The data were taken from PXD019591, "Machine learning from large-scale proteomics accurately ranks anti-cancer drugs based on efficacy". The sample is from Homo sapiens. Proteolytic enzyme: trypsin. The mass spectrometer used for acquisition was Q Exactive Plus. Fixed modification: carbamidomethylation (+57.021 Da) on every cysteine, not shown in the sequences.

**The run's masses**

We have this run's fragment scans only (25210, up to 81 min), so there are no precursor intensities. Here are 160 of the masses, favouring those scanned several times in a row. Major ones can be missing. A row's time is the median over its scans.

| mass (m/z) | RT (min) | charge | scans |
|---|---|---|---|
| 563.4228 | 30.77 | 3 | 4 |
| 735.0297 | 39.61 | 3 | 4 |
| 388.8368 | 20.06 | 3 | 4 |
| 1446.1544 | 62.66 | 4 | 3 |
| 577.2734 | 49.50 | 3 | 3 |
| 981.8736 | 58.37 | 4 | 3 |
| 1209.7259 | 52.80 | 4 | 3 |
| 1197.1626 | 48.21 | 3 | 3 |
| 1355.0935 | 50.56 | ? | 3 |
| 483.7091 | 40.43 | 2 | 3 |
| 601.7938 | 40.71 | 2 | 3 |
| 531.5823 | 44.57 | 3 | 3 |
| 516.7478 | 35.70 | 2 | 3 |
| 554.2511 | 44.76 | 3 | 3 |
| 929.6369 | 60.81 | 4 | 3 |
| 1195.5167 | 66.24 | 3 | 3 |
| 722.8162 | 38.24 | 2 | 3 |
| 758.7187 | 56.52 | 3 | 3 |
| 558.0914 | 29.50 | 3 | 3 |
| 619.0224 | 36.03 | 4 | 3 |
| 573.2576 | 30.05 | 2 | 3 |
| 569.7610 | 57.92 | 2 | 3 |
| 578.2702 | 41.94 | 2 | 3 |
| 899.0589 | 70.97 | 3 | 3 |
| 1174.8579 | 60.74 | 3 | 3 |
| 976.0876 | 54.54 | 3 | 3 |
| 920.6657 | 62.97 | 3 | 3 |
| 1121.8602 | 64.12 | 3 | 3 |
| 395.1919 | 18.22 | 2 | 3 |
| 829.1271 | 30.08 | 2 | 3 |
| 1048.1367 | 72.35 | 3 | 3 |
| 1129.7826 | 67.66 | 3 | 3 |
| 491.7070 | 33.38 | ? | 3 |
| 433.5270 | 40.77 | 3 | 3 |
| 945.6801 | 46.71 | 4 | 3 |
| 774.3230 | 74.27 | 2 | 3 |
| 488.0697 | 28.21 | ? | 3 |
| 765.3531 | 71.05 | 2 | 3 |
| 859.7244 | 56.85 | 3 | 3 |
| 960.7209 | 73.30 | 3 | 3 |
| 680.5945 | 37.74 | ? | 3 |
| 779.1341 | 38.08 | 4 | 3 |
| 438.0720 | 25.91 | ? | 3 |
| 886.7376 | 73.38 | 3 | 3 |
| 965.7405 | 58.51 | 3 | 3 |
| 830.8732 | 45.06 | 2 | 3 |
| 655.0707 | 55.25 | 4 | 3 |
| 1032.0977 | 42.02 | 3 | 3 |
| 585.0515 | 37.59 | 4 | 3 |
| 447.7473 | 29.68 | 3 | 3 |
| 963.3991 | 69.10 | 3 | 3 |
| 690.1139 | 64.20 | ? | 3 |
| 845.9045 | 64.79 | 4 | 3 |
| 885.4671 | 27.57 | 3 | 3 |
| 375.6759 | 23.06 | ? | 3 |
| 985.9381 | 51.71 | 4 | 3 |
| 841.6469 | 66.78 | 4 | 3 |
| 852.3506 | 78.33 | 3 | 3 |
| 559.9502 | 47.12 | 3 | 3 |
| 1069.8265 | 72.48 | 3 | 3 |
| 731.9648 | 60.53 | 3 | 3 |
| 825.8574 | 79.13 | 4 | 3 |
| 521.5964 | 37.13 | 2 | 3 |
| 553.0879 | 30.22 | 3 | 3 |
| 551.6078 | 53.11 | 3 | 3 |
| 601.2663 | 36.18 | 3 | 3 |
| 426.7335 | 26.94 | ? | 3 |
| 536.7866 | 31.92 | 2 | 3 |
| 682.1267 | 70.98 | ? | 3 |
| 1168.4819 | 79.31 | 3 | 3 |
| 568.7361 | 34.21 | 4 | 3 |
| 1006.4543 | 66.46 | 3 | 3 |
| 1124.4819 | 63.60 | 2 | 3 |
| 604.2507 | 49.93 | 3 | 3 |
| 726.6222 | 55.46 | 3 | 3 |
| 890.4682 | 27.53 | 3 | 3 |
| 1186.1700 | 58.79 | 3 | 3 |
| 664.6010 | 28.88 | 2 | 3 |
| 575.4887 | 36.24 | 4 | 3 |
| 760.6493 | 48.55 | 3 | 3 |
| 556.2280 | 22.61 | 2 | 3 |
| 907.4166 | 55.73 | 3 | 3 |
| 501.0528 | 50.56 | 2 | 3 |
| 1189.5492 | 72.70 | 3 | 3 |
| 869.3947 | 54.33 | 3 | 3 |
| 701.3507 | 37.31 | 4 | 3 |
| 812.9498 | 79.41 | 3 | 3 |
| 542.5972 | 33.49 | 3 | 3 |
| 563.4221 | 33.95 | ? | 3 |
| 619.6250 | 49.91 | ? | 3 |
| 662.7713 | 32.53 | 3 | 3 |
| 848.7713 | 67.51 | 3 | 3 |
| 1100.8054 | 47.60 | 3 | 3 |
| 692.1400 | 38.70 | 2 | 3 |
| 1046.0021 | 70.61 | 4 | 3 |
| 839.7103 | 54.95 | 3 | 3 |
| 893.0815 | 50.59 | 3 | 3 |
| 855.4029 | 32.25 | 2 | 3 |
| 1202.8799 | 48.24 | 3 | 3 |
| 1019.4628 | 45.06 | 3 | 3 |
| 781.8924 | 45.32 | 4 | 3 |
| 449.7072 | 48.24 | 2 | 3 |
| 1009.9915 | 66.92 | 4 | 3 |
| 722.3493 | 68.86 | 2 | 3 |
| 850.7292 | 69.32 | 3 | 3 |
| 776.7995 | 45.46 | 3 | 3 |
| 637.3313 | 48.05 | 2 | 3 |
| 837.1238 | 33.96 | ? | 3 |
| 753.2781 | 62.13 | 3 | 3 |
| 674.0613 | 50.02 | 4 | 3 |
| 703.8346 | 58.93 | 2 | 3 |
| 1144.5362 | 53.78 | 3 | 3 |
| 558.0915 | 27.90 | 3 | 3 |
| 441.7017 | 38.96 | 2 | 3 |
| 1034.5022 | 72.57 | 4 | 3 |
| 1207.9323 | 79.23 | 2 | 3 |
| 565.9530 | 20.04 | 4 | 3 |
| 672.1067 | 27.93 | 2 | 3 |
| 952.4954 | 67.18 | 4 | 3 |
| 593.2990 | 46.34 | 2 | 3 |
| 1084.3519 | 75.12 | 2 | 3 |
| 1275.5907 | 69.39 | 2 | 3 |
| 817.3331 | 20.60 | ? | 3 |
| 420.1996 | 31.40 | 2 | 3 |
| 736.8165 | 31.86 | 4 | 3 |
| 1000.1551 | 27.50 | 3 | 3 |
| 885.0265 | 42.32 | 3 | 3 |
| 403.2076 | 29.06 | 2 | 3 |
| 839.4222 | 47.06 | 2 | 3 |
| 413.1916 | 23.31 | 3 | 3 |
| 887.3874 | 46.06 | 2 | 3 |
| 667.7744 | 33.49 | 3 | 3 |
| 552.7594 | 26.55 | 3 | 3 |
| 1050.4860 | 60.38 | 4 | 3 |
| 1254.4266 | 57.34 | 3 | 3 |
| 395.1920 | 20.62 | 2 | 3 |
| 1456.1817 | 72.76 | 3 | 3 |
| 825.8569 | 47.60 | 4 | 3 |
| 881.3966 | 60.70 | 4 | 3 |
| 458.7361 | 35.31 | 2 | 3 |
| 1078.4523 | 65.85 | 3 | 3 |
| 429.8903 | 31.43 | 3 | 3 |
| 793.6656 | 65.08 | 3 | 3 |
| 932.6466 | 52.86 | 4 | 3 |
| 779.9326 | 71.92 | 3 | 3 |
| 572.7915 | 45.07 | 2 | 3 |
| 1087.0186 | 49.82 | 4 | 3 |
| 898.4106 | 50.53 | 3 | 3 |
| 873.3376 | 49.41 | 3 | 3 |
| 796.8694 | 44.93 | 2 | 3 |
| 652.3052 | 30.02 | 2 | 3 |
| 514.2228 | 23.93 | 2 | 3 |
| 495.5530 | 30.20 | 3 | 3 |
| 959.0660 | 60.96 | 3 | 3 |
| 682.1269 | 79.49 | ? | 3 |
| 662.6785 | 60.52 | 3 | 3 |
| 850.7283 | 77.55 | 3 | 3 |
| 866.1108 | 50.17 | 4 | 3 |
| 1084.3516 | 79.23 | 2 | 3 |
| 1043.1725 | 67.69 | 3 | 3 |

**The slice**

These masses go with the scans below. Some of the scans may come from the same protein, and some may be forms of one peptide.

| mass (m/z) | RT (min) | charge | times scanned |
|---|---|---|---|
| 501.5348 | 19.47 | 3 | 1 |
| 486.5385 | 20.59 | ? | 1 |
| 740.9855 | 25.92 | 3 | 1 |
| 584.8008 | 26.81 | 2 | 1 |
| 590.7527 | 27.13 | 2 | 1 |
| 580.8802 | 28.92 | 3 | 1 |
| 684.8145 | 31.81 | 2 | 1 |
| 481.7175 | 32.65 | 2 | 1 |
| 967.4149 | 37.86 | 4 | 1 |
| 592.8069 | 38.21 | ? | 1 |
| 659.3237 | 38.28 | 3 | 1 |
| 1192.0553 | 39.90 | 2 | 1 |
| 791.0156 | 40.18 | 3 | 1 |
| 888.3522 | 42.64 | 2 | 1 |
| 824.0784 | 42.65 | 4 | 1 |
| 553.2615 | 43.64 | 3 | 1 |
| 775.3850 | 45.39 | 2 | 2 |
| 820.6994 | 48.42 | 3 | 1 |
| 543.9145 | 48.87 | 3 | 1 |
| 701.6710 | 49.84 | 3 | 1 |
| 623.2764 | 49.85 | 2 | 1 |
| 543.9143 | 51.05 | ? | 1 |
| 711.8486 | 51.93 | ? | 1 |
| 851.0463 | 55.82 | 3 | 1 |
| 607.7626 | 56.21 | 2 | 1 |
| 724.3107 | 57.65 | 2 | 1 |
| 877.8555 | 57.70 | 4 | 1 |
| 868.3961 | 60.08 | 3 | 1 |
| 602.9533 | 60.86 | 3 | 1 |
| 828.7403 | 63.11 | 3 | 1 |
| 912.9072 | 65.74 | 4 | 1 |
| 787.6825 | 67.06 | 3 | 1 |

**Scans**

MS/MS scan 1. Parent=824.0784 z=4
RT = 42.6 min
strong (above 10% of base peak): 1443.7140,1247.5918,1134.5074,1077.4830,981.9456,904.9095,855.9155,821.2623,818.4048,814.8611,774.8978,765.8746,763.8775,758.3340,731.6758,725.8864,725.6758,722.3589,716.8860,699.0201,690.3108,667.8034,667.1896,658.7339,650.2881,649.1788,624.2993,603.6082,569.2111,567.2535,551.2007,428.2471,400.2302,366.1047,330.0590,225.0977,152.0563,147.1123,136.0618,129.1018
What each peak is: y1 +K at 147.11, y6 at 690.31, y7 +K at 818.40, y10 +GSD at 1077.48, y11 +G at 1134.51, y12 +I at 1247.59, y12 2+ at 624.30, y14 +PV at 1443.71, y14 2+ at 722.36, y17 2+ +PST[Phospho] at 904.91, y17 3+ at 603.61, b2 +SH at 225.10, b6 at 667.19, b8 +PG at 821.26, y1-H2O at 129.10, y15-H3PO4 2+ at 763.88, y17-H3PO4 2+ at 855.92, y19-H3PO4 2+ at 981.95, b6-H3PO4 at 569.21, b6-H2O at 649.18, b14-H3PO4 2+ at 658.73, int. PST[Phospho] at 366.10
Top candidate: SHMSGS[Phospho]PGPGGSNT[Phospho]APST[Phospho]PVIGGSDKPGMEEK [25%]; alternatively SHMSGS[Phospho]PGPGGS[Phospho]NTAPST[Phospho]PVIGGSDKPGMEEK [20%]; alternatively SHMS[Phospho]GSPGPGGSNT[Phospho]APST[Phospho]PVIGGSDKPGMEEK [20%]; alternatively SHMS[Phospho]GSPGPGGS[Phospho]NTAPST[Phospho]PVIGGSDKPGMEEK [15%]
The doubt is over which residue is modified.
Source protein: Extended synaptotagmin-2 (ESYT2, A0FGR8)

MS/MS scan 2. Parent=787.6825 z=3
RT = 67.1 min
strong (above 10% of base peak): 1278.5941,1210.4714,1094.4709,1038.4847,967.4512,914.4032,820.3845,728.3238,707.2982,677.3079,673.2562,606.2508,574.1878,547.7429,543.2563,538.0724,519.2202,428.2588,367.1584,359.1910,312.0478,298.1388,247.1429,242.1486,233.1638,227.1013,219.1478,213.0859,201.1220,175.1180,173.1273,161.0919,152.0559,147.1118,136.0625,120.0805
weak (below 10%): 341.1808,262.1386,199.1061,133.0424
What each peak is: y1 +K at 147.11, y2 +D at 262.14, y3 +P at 359.19, y4 +C at 519.22, y5 +S at 606.25, y6 +T at 707.30, y7 +L at 820.38, y8 +F at 967.45, y9 +A at 1038.48, b2 +VF at 247.14, b6 at 677.31, y3-H2O at 341.18, a2 at 219.15, int. PD at 213.09, int. PGPD at 367.16, imm. F at 120.08, imm. C(cam) at 133.04
Top candidate: VFEEATS[Phospho]PGPDLAFLTSCPDK [95%]
Source protein: Protein FAM117A (FAM117A, Q9C073)

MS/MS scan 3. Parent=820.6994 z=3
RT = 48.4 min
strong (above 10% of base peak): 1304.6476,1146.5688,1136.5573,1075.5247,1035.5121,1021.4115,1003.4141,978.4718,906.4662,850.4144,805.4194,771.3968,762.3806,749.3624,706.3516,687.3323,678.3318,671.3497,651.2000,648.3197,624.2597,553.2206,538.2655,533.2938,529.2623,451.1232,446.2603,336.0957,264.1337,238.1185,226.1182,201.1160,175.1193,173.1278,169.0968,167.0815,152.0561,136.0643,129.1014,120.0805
What each peak is: y4 at 446.26, y5 +S at 533.29, y6 +D at 648.32, y7 +T at 749.36, y8 +T at 850.41, y9 +Q at 978.47, y10 +P at 1075.52, y10 2+ at 538.27, y11 +A at 1146.57, y1-H2O at 129.10, y10-H2O 2+ at 529.26, a2 at 173.13, imm. F at 120.08
Top candidate: SLFTS[Phospho]QPSGEAEAPQTTDSPTTK [30%]; alternatively SLFTSQPS[Phospho]GEAEAPQTTDSPTTK [20%]; alternatively S[Phospho]LFTSQPSGEAEAPQTTDSPTTK [20%]; alternatively SLFT[Phospho]SQPSGEAEAPQTTDSPTTK [15%]
The doubt is over which residue is modified.
Source protein: Inactive tyrosine-protein kinase PEAK1 (PEAK1, Q9H792)

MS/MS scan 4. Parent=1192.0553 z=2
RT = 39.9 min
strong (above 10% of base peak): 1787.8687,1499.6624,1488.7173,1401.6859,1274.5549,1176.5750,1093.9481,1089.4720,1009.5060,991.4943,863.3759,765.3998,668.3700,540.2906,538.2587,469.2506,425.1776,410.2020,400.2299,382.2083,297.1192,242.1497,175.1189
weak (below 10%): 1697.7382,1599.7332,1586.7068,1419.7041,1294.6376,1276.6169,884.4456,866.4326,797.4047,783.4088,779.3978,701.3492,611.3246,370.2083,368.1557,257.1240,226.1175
What each peak is: y1 +R at 175.12, y3 +PQ at 400.23, y8 at 863.38, y10 +PE at 1089.47, y12 +GQ at 1274.55, y14 +PQ at 1499.66, y15 +S at 1586.71, b2 +LQ at 242.15, b3 +Q at 370.21, b7 at 668.37, b9 +ES at 884.45, b13 at 1294.64, y4-H3PO4 at 469.25, y5-H3PO4 at 540.29, y6-H3PO4 at 611.32, y8-H3PO4 at 765.40, y10-H3PO4 at 991.49, y12-H3PO4 at 1176.58, y14-H3PO4 at 1401.69, y14-H3PO4 2+ at 701.35, y15-H3PO4 at 1488.72, y16-H2O at 1697.74, y18-H3PO4 at 1787.87, b4-NH3 at 410.20, b6-NH3 at 538.26, b8-H2O at 779.40, b9-H2O at 866.43, b13-H2O at 1276.62, int. PQ at 226.12, int. QQ at 257.12
Top candidate: LQQGAGLESPQGQPEPGAAS[Phospho]PQR [99%]
Source protein: Coiled-coil domain-containing protein 86 (CCDC86, Q9H6F5)

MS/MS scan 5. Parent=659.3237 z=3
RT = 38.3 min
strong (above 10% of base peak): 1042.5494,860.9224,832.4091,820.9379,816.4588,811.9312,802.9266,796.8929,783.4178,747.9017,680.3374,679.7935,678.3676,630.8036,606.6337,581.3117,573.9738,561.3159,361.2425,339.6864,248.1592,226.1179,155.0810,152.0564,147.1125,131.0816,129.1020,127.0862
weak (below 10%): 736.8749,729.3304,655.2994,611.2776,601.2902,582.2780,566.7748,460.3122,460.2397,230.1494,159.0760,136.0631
What each peak is: y1 +K at 147.11, y2 +T at 248.16, y3 +L at 361.24, y4 +V at 460.31, y7 +NNQ at 816.46, y9 +PE at 1042.55, y14 2+ at 796.89, y15 2+ +A at 832.41, y16 2+ +G at 860.92, y17 3+ +P at 606.63, b2 +GT at 159.08, y1-H2O at 129.10, y2-H2O at 230.15, y14-H3PO4 2+ at 747.90, y15-H3PO4 2+ at 783.42, y16-H3PO4 2+ at 811.93, a2 at 131.08, int. PG-CO at 127.09, int. PG at 155.08, int. PGA at 226.12
Top candidate: GTPGAGGRLS[Phospho]PENNQVLTK [99%]
Source protein: Transcription initiation factor TFIID subunit 12 (TAF12, Q16514)

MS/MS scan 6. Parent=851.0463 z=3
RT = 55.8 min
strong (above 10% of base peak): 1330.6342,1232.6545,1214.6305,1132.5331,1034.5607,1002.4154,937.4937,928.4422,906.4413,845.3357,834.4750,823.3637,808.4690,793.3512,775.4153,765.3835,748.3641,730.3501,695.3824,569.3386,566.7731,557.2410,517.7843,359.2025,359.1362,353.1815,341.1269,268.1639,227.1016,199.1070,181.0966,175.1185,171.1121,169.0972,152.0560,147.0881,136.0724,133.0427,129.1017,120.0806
What each peak is: y1 +R at 175.12, y3 +PS at 359.20, y5 +PL at 569.34, y7 +GS[Phospho] at 793.35, y8 +L at 906.44, y10 +PE at 1132.53, y10 2+ at 566.77, y12 +PT at 1330.63, y7-H3PO4 at 695.38, y8-H3PO4 at 808.47, y10-H3PO4 at 1034.56, y10-H3PO4 2+ at 517.78, y12-H3PO4 at 1232.65, b3-NH3 at 353.18, b7-H3PO4 at 765.38, int. LG at 171.11, int. PT-H2O at 181.10, int. PT at 199.11, int. PE at 227.10, int. PTC-H2O at 341.13, int. PTC at 359.14, int. PTPTC at 557.24, imm. C(cam) at 133.04
Top candidate: QLQQS[Phospho]PTPTCPTPELGS[Phospho]PLPSR [70%]; alternatively QLQQSPT[Phospho]PTCPTPELGS[Phospho]PLPSR [20%]
The doubt is over which residue is modified.
Source protein: Codanin-1 (CDAN1, Q8IWY9)

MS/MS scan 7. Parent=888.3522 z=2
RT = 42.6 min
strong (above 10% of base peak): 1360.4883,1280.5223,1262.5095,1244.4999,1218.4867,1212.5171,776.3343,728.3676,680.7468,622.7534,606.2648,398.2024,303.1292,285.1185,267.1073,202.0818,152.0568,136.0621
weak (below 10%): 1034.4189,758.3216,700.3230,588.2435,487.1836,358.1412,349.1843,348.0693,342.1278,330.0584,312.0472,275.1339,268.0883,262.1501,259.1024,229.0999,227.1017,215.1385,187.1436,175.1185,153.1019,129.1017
What each peak is: y1 +R at 175.12, y2 +S at 262.15, y3 +S at 349.18, y5 +PC at 606.26, y11 at 1360.49, y11 2+ at 680.75, b2 +NS at 202.08, b3 +T at 303.13, y7-H3PO4 at 776.33, y9-H3PO4 at 1034.42, y11-H3PO4 at 1262.51, b3-H2O at 285.12, b4-H2O at 398.20, a3 at 275.13, int. TL-CO at 187.14, int. TL at 215.14, int. PM at 229.10, int. PME at 358.14, int. PMEE at 487.18
Top candidate: NSTLPMEETS[Phospho]PCSSR [85%]; alternatively NSTLPMEET[Phospho]SPCSSR [10%]
The doubt is over which residue is modified.
Source protein: Histone-lysine N-methyltransferase SETD2 (SETD2, Q9BYW2)

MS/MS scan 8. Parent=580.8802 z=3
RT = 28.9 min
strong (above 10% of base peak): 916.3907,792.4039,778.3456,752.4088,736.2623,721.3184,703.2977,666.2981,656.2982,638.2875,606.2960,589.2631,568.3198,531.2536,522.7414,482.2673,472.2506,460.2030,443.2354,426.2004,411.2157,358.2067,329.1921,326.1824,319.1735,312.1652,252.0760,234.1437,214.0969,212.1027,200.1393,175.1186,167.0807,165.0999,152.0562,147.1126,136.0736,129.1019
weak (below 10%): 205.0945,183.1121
What each peak is: y1 +R at 175.12, y3 +PG at 329.19, y3 2+ at 165.10, y4 +N at 443.24, y5 +Y at 606.30, y6 +D at 721.32, y7 +G at 778.35, b2 +KA at 200.14, y3-NH3 at 312.17, b2-NH3 at 183.11, b4-H3PO4 at 326.18, b7-H3PO4 at 736.26, imm. Y at 136.07
Top candidate: KAS[Phospho]GS[Phospho]ENEGDYNPGR [99%]
Source protein: DNA topoisomerase 2-beta (TOP2B, Q02880)

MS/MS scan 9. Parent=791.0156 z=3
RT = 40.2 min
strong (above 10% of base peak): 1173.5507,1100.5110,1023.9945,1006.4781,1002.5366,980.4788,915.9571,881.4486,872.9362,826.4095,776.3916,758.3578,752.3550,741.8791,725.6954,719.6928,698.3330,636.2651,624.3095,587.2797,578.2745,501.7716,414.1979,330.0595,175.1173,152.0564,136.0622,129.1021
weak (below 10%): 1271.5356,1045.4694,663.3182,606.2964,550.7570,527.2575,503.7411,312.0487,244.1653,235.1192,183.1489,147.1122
What each peak is: y1 +K at 147.11, y4 +HQD at 527.26, y5 +P at 624.31, y9 at 1100.51, y9 2+ at 550.76, b10 at 1271.54, b10 2+ at 636.27, y1-H2O at 129.10, y5-H2O at 606.30, y9-H3PO4 at 1002.54, y9-H3PO4 2+ at 501.77, y15-H3PO4 2+ at 881.45, b4-H3PO4 at 414.20, b10-H3PO4 at 1173.55, b10-H3PO4 2+ at 587.28, b13-H3PO4 2+ at 741.88, b17-H3PO4 2+ at 1006.48, p-H3PO4 3+ at 758.36, int. PH at 235.12
Top candidate: KSES[Phospho]PFRETEPLVS[Phospho]PHQDK [75%]; alternatively KS[Phospho]ESPFRETEPLVS[Phospho]PHQDK [15%]
The doubt is over which residue is modified.
Source protein: Histone-lysine N-methyltransferase SETD2 (SETD2, Q9BYW2)

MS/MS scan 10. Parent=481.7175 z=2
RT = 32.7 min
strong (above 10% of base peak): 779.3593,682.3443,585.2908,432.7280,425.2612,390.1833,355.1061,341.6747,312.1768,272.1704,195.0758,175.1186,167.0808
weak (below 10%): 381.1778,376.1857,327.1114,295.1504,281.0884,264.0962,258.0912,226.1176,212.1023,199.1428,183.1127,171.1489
What each peak is: y1 +R at 175.12, y2 +H at 312.18, y3 +L at 425.26, y4 +C at 585.29, y5 +P at 682.34, y5 2+ at 341.67, b2 +LS[Phospho] at 281.09, y2-NH3 at 295.15, y6-H3PO4 2+ at 376.19, b2-H3PO4 at 183.11, p-H3PO4 2+ at 432.73, int. PC at 258.09
Top candidate: LS[Phospho]PCLHR [99%]
Source protein: Protein FAM117A (FAM117A, Q9C073)

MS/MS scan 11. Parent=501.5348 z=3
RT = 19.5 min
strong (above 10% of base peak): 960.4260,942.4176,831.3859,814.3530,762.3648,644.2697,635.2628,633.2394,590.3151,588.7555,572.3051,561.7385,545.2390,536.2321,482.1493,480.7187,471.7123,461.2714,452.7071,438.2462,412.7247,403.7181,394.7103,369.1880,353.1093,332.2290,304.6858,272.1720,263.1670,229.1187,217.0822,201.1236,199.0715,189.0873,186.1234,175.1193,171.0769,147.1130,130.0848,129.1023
What each peak is: y1 +K at 147.11, y3 +GK at 332.23, y4 +E at 461.27, y5 +E at 590.32, y7 +GD at 762.36, b2 +VE at 229.12, y1-H2O at 129.10, y1-NH3 at 130.08, y5-H2O at 572.31, y8-H3PO4 at 831.39, y9-H3PO4 at 960.43, y9-H3PO4 2+ at 480.72, y10-H3PO4 2+ at 545.24, y11-H3PO4 2+ at 588.76, a2 at 201.12
Top candidate: VESEES[Phospho]GDEEGKK [99%]
Source protein: Protein phosphatase 1 regulatory subunit 7 (PPP1R7, Q15435)

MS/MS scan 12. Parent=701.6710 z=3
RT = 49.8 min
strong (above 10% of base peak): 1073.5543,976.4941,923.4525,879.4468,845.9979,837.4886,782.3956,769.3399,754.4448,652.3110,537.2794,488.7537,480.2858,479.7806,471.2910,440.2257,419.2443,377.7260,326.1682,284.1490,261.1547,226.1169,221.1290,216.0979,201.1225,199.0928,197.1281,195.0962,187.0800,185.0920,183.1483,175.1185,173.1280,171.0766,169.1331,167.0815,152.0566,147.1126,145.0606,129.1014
What each peak is: y1 +K at 147.11, y2 +N at 261.15, y4 +PI at 471.29, y7 +PSV at 754.44, y7 2+ at 377.73, b2 +SG at 145.06, b3 +A at 216.10, y1-H2O at 129.10, y8-H3PO4 at 837.49, y8-H3PO4 2+ at 419.24, int. GAP at 226.12, int. PVE at 326.17
Top candidate: SGAPVEGAGEEALT[Phospho]PSVPINK [90%]
Source protein: DNA topoisomerase 2-beta (TOP2B, Q02880)

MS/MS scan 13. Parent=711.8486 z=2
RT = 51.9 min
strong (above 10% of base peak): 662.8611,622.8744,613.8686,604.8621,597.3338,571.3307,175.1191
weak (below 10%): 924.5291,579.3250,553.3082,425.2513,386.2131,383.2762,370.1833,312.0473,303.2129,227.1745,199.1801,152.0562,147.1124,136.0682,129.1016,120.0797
What each peak is: y1 +R at 175.12, y2 +K at 303.21, y4 +FE at 579.33, b2 +IL at 227.17, b3 +R at 383.28, a2 at 199.18, p-H3PO4 2+ at 662.86, imm. F at 120.08
Top candidate: ILRLS[Phospho]T[Phospho]FEKR [99%]
Source protein: Serine/threonine-protein kinase 10 (STK10, O94804)

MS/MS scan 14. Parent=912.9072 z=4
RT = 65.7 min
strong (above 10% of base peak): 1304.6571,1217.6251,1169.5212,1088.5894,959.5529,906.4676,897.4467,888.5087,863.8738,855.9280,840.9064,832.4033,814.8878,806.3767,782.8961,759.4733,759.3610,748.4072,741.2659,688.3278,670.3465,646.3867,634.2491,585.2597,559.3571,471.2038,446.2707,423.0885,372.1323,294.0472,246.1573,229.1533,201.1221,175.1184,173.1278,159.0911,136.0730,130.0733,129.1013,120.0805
What each peak is: y6 at 670.35, y8 +HV at 906.47, y15 2+ at 840.91, y16 2+ +L at 897.45, y1-H2O at 129.10, y2-NH3 at 201.12, y15-NH3 2+ at 832.40, imm. Y at 136.07, imm. W at 159.09
Top candidate: LVS[Phospho]ELSGGTGGDEEEEWLYGGPWDVHVHSDLAK [30%]; alternatively LVSELS[Phospho]GGTGGDEEEEWLYGGPWDVHVHSDLAK [20%]; alternatively LVSELSGGT[Phospho]GGDEEEEWLYGGPWDVHVHSDLAK [5%]
The doubt is over which residue is modified.
Source protein: Pre-mRNA 3'-end-processing factor FIP1 (FIP1L1, Q6UN15), if the peptide is right

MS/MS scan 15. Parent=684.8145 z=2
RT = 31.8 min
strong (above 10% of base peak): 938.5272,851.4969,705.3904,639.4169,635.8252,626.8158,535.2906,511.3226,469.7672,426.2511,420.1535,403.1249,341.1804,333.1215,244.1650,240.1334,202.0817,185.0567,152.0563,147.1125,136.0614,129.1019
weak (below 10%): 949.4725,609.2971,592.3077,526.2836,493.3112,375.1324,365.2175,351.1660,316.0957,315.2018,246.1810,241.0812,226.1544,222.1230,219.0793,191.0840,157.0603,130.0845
What each peak is: y1 +K at 147.11, y2 +V at 246.18, y5 +PVS[Phospho] at 609.30, y8 +PDK at 949.47, b2 +SN at 202.08, b3 +M at 333.12, b4 +S at 420.15, y1-H2O at 129.10, y1-NH3 at 130.08, y3-H3PO4 at 315.20, y5-H3PO4 at 511.32, y6-H3PO4 at 639.42, y8-H3PO4 at 851.50, y8-H3PO4 2+ at 426.25, y9-H3PO4 at 938.53, y9-H3PO4 2+ at 469.77, y10-H3PO4 2+ at 535.29, y11-H3PO4 2+ at 592.31, b2-NH3 at 185.06, b3-NH3 at 316.10, b4-NH3 at 403.12, p-H3PO4 2+ at 635.83, int. MS-CO at 191.08, int. MS at 219.08, int. KP at 226.15, int. PDK at 341.18
Top candidate: SNMSPDKPVS[Phospho]VK [99%]
Source protein: Isoform 3 of Sodium bicarbonate cotransporter 3 (SLC4A7, Q9Y6M7-3) (or a close relative)

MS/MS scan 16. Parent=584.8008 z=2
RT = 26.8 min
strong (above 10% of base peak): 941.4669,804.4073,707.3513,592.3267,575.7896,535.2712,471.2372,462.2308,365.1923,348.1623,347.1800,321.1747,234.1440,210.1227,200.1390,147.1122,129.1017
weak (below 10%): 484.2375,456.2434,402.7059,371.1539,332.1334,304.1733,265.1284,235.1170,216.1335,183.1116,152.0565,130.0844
What each peak is: y1 +K at 147.11, y2 +S at 234.14, y3 +S at 321.17, y6 +TGI at 592.33, y7 +D at 707.35, y8 +P at 804.41, y8 2+ at 402.71, y9 +H at 941.47, y9 2+ at 471.24, b3 +QVH at 365.19, y1-H2O at 129.10, y1-NH3 at 130.08, y2-H2O at 216.13, y9-H2O 2+ at 462.23, b2-H2O at 210.12, b3-H2O at 347.18, b3-NH3 at 348.16, a2 at 200.14, p-H2O 2+ at 575.79, int. HP at 235.12, int. PDTG at 371.15, int. PDTGI at 484.24
Top candidate: QVHPDTGISSK [99%]
Source protein: Histone H2B type 1-D (H2BC5, P58876) (or a close relative)

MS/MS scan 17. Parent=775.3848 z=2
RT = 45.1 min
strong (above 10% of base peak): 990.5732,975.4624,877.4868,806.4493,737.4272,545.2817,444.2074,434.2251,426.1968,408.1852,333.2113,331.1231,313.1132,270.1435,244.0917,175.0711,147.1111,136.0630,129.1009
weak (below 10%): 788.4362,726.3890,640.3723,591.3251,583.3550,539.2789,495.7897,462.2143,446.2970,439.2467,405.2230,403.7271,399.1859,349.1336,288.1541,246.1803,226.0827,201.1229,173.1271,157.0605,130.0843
What each peak is: y1 +K at 147.11, y2 +V at 246.18, y3 +S at 333.21, y4 +I at 446.30, y5 +H at 583.36, y6 +G at 640.37, y7 +P at 737.43, y9 +AS[Phospho] at 975.46, b2 +SS at 175.07, b4 +SS at 349.13, b5 +L at 462.21, y1-H2O at 129.10, y1-NH3 at 130.08, y8-H3PO4 at 806.45, y8-H3PO4 2+ at 403.73, y9-H3PO4 at 877.49, y9-H3PO4 2+ at 439.25, y10-H3PO4 at 990.57, y10-H3PO4 2+ at 495.79, b2-H2O at 157.06, b3-H2O at 244.09, b4-H2O at 331.12, b5-H2O at 444.21, a5 at 434.23, p-H3PO4 2+ at 726.39, int. SL-CO at 173.13, int. SL at 201.12, int. SSL-H2O at 270.14, int. SSL at 288.15, int. PGHI at 405.22, int. PGHISV at 591.33
Top candidate: SSSSLLAS[Phospho]PGHISVK [99%]
Source protein: Extended synaptotagmin-2 (ESYT2, A0FGR8)

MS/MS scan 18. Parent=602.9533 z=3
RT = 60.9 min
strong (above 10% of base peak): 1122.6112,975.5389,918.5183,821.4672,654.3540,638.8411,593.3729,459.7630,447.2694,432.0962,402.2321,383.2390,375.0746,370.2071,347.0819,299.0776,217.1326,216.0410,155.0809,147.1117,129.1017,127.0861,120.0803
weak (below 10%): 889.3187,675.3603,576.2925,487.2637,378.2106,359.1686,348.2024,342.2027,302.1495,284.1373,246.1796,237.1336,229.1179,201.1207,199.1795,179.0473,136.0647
What each peak is: y1 +K at 147.11, y2 +V at 246.18, y3 +H at 383.24, y5 +PL at 593.37, y7 +PM at 821.47, y8 +P at 918.52, y8 2+ at 459.76, y9 +G at 975.54, y10 +F at 1122.61, y12 2+ +GP at 638.84, b2 +Y[Phospho]M at 375.07, b3 +G at 432.10, b8 at 889.32, y1-H2O at 129.10, a1 at 216.04, a2 at 347.08, int. GP-CO at 127.09, int. GP at 155.08, int. HV at 237.13, int. GPF at 302.15, int. PLH at 348.20, int. GPFG at 359.17, int. PLHV at 447.27, int. PMPLH at 576.29, int. PMPLHV at 675.36, imm. F at 120.08
Top candidate: Y[Phospho]MGVGPFGPPMPLHVK [99%]
Source protein: Phosphatidylinositol 3,4,5-trisphosphate 5-phosphatase 1 (INPP5D, Q92835)

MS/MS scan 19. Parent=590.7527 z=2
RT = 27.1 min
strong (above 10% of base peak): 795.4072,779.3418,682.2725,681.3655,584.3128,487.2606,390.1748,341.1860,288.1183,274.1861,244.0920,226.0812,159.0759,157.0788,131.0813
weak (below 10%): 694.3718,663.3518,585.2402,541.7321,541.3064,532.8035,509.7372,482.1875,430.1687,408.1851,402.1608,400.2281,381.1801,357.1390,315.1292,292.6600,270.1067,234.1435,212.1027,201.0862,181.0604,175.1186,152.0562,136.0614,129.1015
What each peak is: y1 +R at 175.12, y2 +V at 274.19, y5 +SGS[Phospho] at 585.24, y7 +PP at 779.34, y7 2+ at 390.17, b2 +SA at 159.08, b3 +E at 288.12, b4 +N at 402.16, y4-H3PO4 at 400.23, y5-H3PO4 at 487.26, y6-H3PO4 at 584.31, y6-H3PO4 2+ at 292.66, y7-H3PO4 at 681.37, y7-H3PO4 2+ at 341.19, y8-H3PO4 at 795.41, b3-H2O at 270.11, b5-NH3 at 482.19, a2 at 131.08, int. AE at 201.09, int. NP at 212.10, int. EN-H2O at 226.08, int. EN at 244.09, int. AEN at 315.13
Top candidate: SAENPPSGS[Phospho]VR [85%]; alternatively SAENPPS[Phospho]GSVR [10%]
The doubt is over which residue is modified.
Source protein: Mortality factor 4-like protein 2 (MORF4L2, Q15014)

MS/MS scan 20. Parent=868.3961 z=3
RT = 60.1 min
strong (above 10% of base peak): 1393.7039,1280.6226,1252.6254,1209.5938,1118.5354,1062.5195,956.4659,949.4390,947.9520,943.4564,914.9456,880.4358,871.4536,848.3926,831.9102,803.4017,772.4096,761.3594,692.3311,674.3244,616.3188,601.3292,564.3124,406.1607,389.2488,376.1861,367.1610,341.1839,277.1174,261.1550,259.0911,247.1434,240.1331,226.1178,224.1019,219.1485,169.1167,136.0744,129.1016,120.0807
Against scan 2, this peptide measures about 242.14 Da heavier. The peaks in common include scan 2's b2. Shifted by that mass: that scan's y1 to 389.25 (y3 here), y3 to 601.33 (y5 here), y4 to 761.36 (y6 here), y5 to 848.39 (y7 here), y6 to 949.44 (y8 here).
What each peak is: y2 +NK at 261.16, y3 +K at 389.25, y5 +PD at 601.33, y6 +C at 761.36, y7 +S at 848.39, y8 +T at 949.44, y9 +L at 1062.52, y10 +F at 1209.59, y11 +A at 1280.62, y12 +L at 1393.70, y14 2+ +PD at 803.40, y15 2+ +G at 831.91, y16 2+ +P at 880.44, b2 +VF at 247.14, b3 +E at 376.19, y1-H2O at 129.10, y17-H3PO4 2+ at 914.95, a2 at 219.15, int. EE at 259.09, int. FE at 277.12, int. PDK at 341.18, int. PGPD at 367.16, int. FEE at 406.16, imm. F at 120.08
Top candidate: VFEEATS[Phospho]PGPDLAFLTSCPDKNK [98%]
Source protein: Protein FAM117A (FAM117A, Q9C073)

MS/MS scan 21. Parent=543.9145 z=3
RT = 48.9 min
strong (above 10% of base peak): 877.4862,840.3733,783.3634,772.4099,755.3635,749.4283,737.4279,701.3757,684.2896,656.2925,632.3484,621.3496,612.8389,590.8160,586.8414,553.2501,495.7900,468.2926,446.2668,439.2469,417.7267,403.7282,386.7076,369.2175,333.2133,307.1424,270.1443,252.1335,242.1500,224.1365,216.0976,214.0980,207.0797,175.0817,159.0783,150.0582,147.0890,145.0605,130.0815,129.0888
What each peak is: y3 +SVK at 333.21, y7 at 737.43, y7 2+ at 369.22, y8-H3PO4 2+ at 403.73, y9-H3PO4 at 877.49, y9-H3PO4 2+ at 439.25, y10-H3PO4 2+ at 495.79
Top candidate: S[Phospho]SSSLLAS[Phospho]PGHISVK [30%]; alternatively SS[Phospho]SSLLAS[Phospho]PGHISVK [25%]; alternatively SSS[Phospho]SLLAS[Phospho]PGHISVK [20%]; alternatively SSSS[Phospho]LLAS[Phospho]PGHISVK [15%]
The doubt is over which residue is modified.
Source protein: Extended synaptotagmin-2 (ESYT2, A0FGR8)

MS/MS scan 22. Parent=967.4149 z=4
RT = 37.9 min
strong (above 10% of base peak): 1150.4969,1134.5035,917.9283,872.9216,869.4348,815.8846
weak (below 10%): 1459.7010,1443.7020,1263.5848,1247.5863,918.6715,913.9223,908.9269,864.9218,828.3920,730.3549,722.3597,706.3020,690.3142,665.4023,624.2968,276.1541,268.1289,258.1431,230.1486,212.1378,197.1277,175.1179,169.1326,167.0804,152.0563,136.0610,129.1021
What each peak is: -
Top candidate: unidentified

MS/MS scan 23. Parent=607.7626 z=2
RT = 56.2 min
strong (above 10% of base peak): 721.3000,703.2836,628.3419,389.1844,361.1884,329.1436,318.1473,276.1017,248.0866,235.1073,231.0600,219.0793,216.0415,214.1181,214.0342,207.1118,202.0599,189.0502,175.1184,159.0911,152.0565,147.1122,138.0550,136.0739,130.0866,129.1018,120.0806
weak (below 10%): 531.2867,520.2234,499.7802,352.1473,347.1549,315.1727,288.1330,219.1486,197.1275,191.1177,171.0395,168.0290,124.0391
What each peak is: y2 +ND at 248.09, y3 +V at 347.15, b2 +AM[Oxidation] at 219.08, b3 +G at 276.10, b4 +I at 389.18, b5 +M at 520.22, b7 +NS at 721.30, y2-NH3 at 231.06, y3-H2O at 329.14, b7-H2O at 703.28, a4 at 361.19, int. SF-CO at 207.11, int. VN at 214.12, int. SF at 235.11, int. M[Oxidation]GI at 318.15, imm. F at 120.08
Top candidate: AM[Oxidation]GIMNSFVND [99%]
Source protein: Histone H2B type 1-D (H2BC5, P58876) (or a close relative)

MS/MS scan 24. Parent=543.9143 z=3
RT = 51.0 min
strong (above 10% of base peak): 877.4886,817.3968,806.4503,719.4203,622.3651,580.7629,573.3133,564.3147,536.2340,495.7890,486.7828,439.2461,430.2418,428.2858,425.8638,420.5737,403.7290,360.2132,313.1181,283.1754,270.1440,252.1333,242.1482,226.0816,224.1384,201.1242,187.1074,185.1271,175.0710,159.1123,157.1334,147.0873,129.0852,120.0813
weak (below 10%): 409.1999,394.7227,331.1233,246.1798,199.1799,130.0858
What each peak is: y2 +VK at 246.18, y7 at 817.40, y7 2+ at 409.20, b2 +SS at 175.07, y1-NH3 at 130.09, y4-H3PO4 at 428.29, y5-H3PO4 2+ at 283.18, y6-H3PO4 at 622.37, y7-H3PO4 at 719.42, y7-H3PO4 2+ at 360.21, y8-H3PO4 at 806.45, y8-H3PO4 2+ at 403.73, y9-H3PO4 at 877.49, y9-H3PO4 2+ at 439.25, y10-H3PO4 2+ at 495.79, b4-H3PO4 at 331.12, int. LA-CO at 157.13, int. LA at 185.13, int. SL at 201.12
Top candidate: SSS[Phospho]SLLASPGHIS[Phospho]VK [45%]; alternatively SSSS[Phospho]LLASPGHIS[Phospho]VK [40%]; alternatively S[Phospho]SSSLLASPGHIS[Phospho]VK [5%]; alternatively SS[Phospho]SSLLASPGHIS[Phospho]VK [5%]
The doubt is over which residue is modified.
Source protein: Extended synaptotagmin-2 (ESYT2, A0FGR8)

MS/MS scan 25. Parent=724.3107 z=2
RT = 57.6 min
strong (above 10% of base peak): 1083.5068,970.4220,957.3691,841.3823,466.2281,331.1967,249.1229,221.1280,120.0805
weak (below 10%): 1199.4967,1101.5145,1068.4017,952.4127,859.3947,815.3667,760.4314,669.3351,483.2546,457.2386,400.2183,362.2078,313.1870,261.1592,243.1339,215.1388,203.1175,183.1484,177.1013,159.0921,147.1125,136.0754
What each peak is: y1 +K at 147.11, y3 +PS at 331.20, y8 at 957.37, y10 +LE at 1199.50, b2 +TF at 249.12, b3 +L at 362.21, y3-H2O at 313.19, y4-H3PO4 at 400.22, y8-H3PO4 at 859.39, y9-H2O at 1068.40, y10-H3PO4 at 1101.51, a2 at 221.13, int. LE-CO at 215.14, int. LE at 243.13, int. FL at 261.16, imm. F at 120.08, imm. W at 159.09
Top candidate: TFLEGDWTS[Phospho]PSK [95%]
Source protein: Putative RNA-binding protein 15B (RBM15B, Q8NDT2)

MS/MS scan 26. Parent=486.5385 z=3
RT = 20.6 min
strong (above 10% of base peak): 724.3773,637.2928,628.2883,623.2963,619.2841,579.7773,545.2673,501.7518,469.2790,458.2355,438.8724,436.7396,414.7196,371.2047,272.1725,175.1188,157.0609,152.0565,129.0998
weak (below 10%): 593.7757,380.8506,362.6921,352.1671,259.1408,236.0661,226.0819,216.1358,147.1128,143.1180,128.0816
What each peak is: y1 +R at 175.12, y2 +P at 272.17, y6 2+ at 371.20, y7 2+ +S at 414.72, y8 2+ +S at 458.24, y9 2+ +S at 501.75, y10 2+ +S at 545.27, y6-NH3 at 724.38, y6-NH3 2+ at 362.69, y11-H3PO4 2+ at 579.78, y12-H3PO4 2+ at 623.30
Top candidate: NSS[Phospho]SSSSPSERPR [90%]; alternatively NS[Phospho]SSSSSPSERPR [5%]
The doubt is over which residue is modified.
Source protein: Echinoderm microtubule-associated protein-like 3 (EML3, Q32P44)

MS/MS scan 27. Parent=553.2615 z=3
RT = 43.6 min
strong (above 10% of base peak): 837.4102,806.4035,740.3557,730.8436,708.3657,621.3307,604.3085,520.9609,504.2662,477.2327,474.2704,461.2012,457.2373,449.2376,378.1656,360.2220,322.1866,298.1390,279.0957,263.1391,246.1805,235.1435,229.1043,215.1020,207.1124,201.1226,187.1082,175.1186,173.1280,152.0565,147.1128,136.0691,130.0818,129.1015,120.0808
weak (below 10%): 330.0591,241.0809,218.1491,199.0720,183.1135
What each peak is: y1 +K at 147.11, y2 +V at 246.18, y3 +N at 360.22, y4 +N at 474.27, y5 +F at 621.33, y6 +S at 708.37, y7 +E at 837.41, b2 +VY at 263.14, b3 +D at 378.17, b4 +V at 477.23, y1-H2O at 129.10, y4-NH3 at 457.24, y5-NH3 at 604.31, a2 at 235.14, a4 at 449.24, int. VT-CO at 173.13, int. VT-H2O at 183.11, int. DV-CO at 187.11, int. VT at 201.12, int. DV at 215.10, int. YD at 279.10, imm. F at 120.08
Top candidate: VYDVTDQESFNNVK [99%]
Source protein: Ras-related protein Rab-1A (RAB1A, P62820)

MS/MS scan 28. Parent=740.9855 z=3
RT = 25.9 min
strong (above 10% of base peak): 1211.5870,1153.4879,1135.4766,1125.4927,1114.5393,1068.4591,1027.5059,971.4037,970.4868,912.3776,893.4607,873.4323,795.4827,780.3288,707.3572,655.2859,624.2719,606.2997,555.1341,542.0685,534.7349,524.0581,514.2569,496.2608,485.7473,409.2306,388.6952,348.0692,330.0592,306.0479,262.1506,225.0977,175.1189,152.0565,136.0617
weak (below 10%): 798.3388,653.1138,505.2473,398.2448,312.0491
What each peak is: y1 +R at 175.12, y3 +PH at 409.23, y4 +S at 496.26, y6 +PN at 707.36, y8 +PS[Phospho] at 971.40, y9 +P at 1068.46, y9 2+ at 534.73, y10 +G at 1125.49, y12 2+ +PS at 655.29, b2 +HS at 225.10, b6 at 624.27, b8 +SS at 798.34, b9 +N at 912.38, b12 +PSG at 1153.49, y7-H3PO4 2+ at 388.70, y8-H3PO4 at 873.43, y9-H3PO4 at 970.49, y9-H3PO4 2+ at 485.75, y10-H3PO4 at 1027.51, y10-H3PO4 2+ at 514.26, y11-H3PO4 at 1114.54, y12-H3PO4 at 1211.59, y12-H3PO4 2+ at 606.30, b8-H2O at 780.33, b12-H2O at 1135.48
Top candidate: HSTPSNSSNPSGPPS[Phospho]PNSPHR [99%]
Source protein: Serine/threonine-protein kinase MRCK beta (CDC42BPB, Q9Y5S2)

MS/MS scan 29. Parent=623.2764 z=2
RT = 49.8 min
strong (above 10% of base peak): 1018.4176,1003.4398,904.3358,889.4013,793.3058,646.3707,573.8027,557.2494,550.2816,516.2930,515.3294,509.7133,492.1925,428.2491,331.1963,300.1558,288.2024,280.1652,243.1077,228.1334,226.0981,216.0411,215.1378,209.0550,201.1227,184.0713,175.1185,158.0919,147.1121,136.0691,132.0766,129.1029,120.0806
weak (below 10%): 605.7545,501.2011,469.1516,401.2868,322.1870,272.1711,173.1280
What each peak is: y1 +R at 175.12, y2 +L at 288.20, y3 +I at 401.29, y4 +N at 515.33, y5 +M at 646.37, y6 +Y[Phospho] at 889.40, y7 +N at 1003.44, b2 +NQ at 243.11, y1-NH3 at 158.09, imm. Y(ph) at 216.04
Top candidate: NQNY[Phospho]MNILR [99%]
Source protein: Phosphatidylinositol 3,4,5-trisphosphate 5-phosphatase 1 (INPP5D, Q92835)

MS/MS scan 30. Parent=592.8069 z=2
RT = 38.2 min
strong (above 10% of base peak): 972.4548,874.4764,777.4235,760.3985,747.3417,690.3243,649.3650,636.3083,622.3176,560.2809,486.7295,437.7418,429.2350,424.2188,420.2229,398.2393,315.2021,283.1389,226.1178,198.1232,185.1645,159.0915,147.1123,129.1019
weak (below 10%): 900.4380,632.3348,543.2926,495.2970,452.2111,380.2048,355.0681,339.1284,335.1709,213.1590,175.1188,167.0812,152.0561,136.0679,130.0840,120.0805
What each peak is: y1 +K at 147.11, y3 +PA at 315.20, y6 +PPT[Phospho] at 690.32, y7 +G at 747.34, y9 +PQ at 972.45, y9 2+ at 486.73, b2 +VL at 213.16, y1-H2O at 129.10, y1-NH3 at 130.08, y4-H3PO4 at 398.24, y7-H3PO4 at 649.37, y8-H3PO4 at 777.42, y9-H3PO4 at 874.48, y9-H3PO4 2+ at 437.74, a2 at 185.16, int. PQ-CO at 198.12, int. PQ at 226.12, int. PQG at 283.14
Top candidate: VLPQGPPT[Phospho]PAK [99%]
Source protein: Codanin-1 (CDAN1, Q8IWY9)

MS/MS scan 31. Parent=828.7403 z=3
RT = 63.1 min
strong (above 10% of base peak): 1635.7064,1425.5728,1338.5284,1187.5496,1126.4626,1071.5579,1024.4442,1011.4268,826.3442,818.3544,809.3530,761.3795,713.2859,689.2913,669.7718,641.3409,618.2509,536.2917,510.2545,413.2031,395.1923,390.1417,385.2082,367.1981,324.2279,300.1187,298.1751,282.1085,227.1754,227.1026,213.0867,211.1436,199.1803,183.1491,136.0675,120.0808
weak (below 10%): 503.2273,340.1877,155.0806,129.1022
What each peak is: y2 +Y[Phospho]K at 390.14, y3 +I at 503.23, y4 +D at 618.25, y5 +A at 689.29, y6 +H at 826.34, y8 +GQ at 1011.43, y9 +D at 1126.46, y11 +PD at 1338.53, y11 2+ at 669.77, y12 +S at 1425.57, y12 2+ at 713.29, y14 +PI at 1635.71, y14 2+ at 818.35, y18 2+ at 1024.44, b2 +LL at 227.18, b3 +P at 324.23, y1-H2O at 129.10, y14-H2O 2+ at 809.35, a2 at 199.18, int. LP-CO at 183.15, int. LP at 211.14, int. PD at 213.09, int. PDS-H2O at 282.11, int. SLP at 298.18, int. PDS at 300.12, int. IPDS at 413.20, int. PIPDS at 510.25
Top candidate: LLPIPDSLPISPDDGQHADIY[Phospho]K [99%]
Source protein: Run domain Beclin-1-interacting and cysteine-rich domain-containing protein (RUBCN, Q92622)

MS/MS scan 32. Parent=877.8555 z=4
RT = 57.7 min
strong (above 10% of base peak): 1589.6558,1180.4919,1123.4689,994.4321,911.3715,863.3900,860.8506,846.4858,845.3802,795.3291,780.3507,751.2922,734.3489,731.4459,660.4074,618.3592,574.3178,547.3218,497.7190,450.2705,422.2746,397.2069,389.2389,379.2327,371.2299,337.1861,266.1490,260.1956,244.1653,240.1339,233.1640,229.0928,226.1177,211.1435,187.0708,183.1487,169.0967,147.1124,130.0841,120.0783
What each peak is: y1 +K at 147.11, y2 +L at 260.20, y3 +E at 389.24, y5 +GQ at 574.32, y6 +C at 734.35, y7 +E at 863.39, y8 +M at 994.43, y8 2+ at 497.72, y9 +E at 1123.47, y10 +G at 1180.49, b2 +LP at 211.14, b4 +PA at 379.23, b5 +A at 450.27, b6 +P at 547.32, b7 +I at 660.41, b8 +A at 731.45, y1-NH3 at 130.08, y3-H2O at 371.23, y7-H2O at 845.38, a2 at 183.15, a5 at 422.27, int. PA at 169.10, int. AD at 187.07, int. NN at 229.09, int. PAA at 240.13, int. PPA at 266.15, int. PPAA at 337.19, int. PIAD at 397.21
Top candidate: LPPAAPIADSENNNSTMAS[Phospho]AS[Phospho]EGEMECGQELK [15%]; alternatively LPPAAPIADSENNNS[Phospho]TMAS[Phospho]ASEGEMECGQELK [15%]; alternatively LPPAAPIADS[Phospho]ENNNS[Phospho]TMASASEGEMECGQELK [15%]; alternatively LPPAAPIADSENNNS[Phospho]T[Phospho]MASASEGEMECGQELK [10%]
The doubt is over which residue is modified.
Source protein: E3 ubiquitin-protein ligase RNF213 (RNF213, Q63HN8), if the peptide is right

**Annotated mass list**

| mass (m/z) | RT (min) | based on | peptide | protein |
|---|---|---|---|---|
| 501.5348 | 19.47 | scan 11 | VESEES[Phospho]GDEEGKK | PPP1R7 |
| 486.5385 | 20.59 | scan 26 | NSS[Phospho]SSSSPSERPR (site uncertain) | EML3 |
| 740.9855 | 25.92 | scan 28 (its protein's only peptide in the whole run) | HSTPSNSSNPSGPPS[Phospho]PNSPHR | CDC42BPB (rests on one peptide) |
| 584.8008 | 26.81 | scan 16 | QVHPDTGISSK | H2BC5 (or a close relative) |
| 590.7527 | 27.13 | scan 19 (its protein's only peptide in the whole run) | SAENPPSGS[Phospho]VR (site uncertain) | MORF4L2 (rests on one peptide) |
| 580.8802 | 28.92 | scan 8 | KAS[Phospho]GS[Phospho]ENEGDYNPGR | TOP2B |
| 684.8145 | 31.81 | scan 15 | SNMSPDKPVS[Phospho]VK | SLC4A7 (or a close relative) |
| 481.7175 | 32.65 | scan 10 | LS[Phospho]PCLHR | FAM117A |
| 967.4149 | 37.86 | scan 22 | not assigned | - |
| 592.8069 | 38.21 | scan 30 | VLPQGPPT[Phospho]PAK | CDAN1 |
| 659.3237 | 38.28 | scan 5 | GTPGAGGRLS[Phospho]PENNQVLTK | TAF12 |
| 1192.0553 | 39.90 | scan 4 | LQQGAGLESPQGQPEPGAAS[Phospho]PQR | CCDC86 |
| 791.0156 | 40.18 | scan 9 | KSES[Phospho]PFRETEPLVS[Phospho]PHQDK (site uncertain) | SETD2 |
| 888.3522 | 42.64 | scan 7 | NSTLPMEETS[Phospho]PCSSR (site uncertain) | SETD2 |
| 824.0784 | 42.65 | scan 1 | SHMSGS[Phospho]PGPGGSNT[Phospho]APST[Phospho]PVIGGSDKPGMEEK (site uncertain) | ESYT2 |
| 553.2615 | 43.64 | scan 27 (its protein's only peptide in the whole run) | VYDVTDQESFNNVK | RAB1A (rests on one peptide) |
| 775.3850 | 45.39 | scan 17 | SSSSLLAS[Phospho]PGHISVK | ESYT2 |
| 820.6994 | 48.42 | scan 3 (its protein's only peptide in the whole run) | SLFTS[Phospho]QPSGEAEAPQTTDSPTTK (site uncertain) | PEAK1 (rests on one peptide) |
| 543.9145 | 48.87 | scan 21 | S[Phospho]SSSLLAS[Phospho]PGHISVK (site uncertain) | ESYT2 |
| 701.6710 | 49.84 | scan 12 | SGAPVEGAGEEALT[Phospho]PSVPINK | TOP2B |
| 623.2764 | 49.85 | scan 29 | NQNY[Phospho]MNILR | INPP5D |
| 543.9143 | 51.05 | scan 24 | SSS[Phospho]SLLASPGHIS[Phospho]VK (site uncertain) | ESYT2 |
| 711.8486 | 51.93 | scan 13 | ILRLS[Phospho]T[Phospho]FEKR | STK10 |
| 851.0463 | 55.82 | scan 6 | QLQQS[Phospho]PTPTCPTPELGS[Phospho]PLPSR (site uncertain) | CDAN1 |
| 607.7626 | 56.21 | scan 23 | AM[Oxidation]GIMNSFVND | H2BC5 (or a close relative) |
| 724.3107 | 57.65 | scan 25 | TFLEGDWTS[Phospho]PSK | RBM15B |
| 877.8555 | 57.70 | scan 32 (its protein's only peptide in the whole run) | LPPAAPIADSENNNSTMAS[Phospho]AS[Phospho]EGEMECGQELK (only a guess) | RNF213, if the peptide is right (rests on one peptide) |
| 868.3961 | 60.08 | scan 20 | VFEEATS[Phospho]PGPDLAFLTSCPDKNK | FAM117A |
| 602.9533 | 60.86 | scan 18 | Y[Phospho]MGVGPFGPPMPLHVK | INPP5D |
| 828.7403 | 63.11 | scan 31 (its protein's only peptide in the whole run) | LLPIPDSLPISPDDGQHADIY[Phospho]K | RUBCN (rests on one peptide) |
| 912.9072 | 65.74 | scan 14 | LVS[Phospho]ELSGGTGGDEEEEWLYGGPWDVHVHSDLAK (only a guess) | FIP1L1, if the peptide is right |
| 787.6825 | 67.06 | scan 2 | VFEEATS[Phospho]PGPDLAFLTSCPDK | FAM117A |

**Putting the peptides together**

- Scans 1, 17, 21 and 24: 2 peptides of Extended synaptotagmin-2 (ESYT2, A0FGR8). These scans cover residues 688-719 and 736-750 of its 921 residues.
- Scans 2, 10 and 20: 3 peptides of Protein FAM117A (FAM117A, Q9C073). These scans cover residues 206-212 and 349-371 of its 453 residues.
- Scans 6 and 30: 2 peptides of Codanin-1 (CDAN1, Q8IWY9). These scans cover residues 64-74 and 261-282 of its 1227 residues.
- Scans 7 and 9: 2 peptides of Histone-lysine N-methyltransferase SETD2 (SETD2, Q9BYW2). These scans cover residues 741-759 and 1075-1089 of its 2564 residues.
- Scans 8 and 12: 2 peptides of DNA topoisomerase 2-beta (TOP2B, Q02880). These scans cover residues 1279-1299 and 1548-1562 of its 1626 residues.
- Scans 16 and 23: 2 peptides of Histone H2B type 1-D (H2BC5, P58876). These scans cover residues 48-69 of its 126 residues. Each could also come from a close relative.
- Scans 18 and 29: 2 peptides of Phosphatidylinositol 3,4,5-trisphosphate 5-phosphatase 1 (INPP5D, Q92835). These scans cover residues 553-561 and 915-930 of its 1189 residues.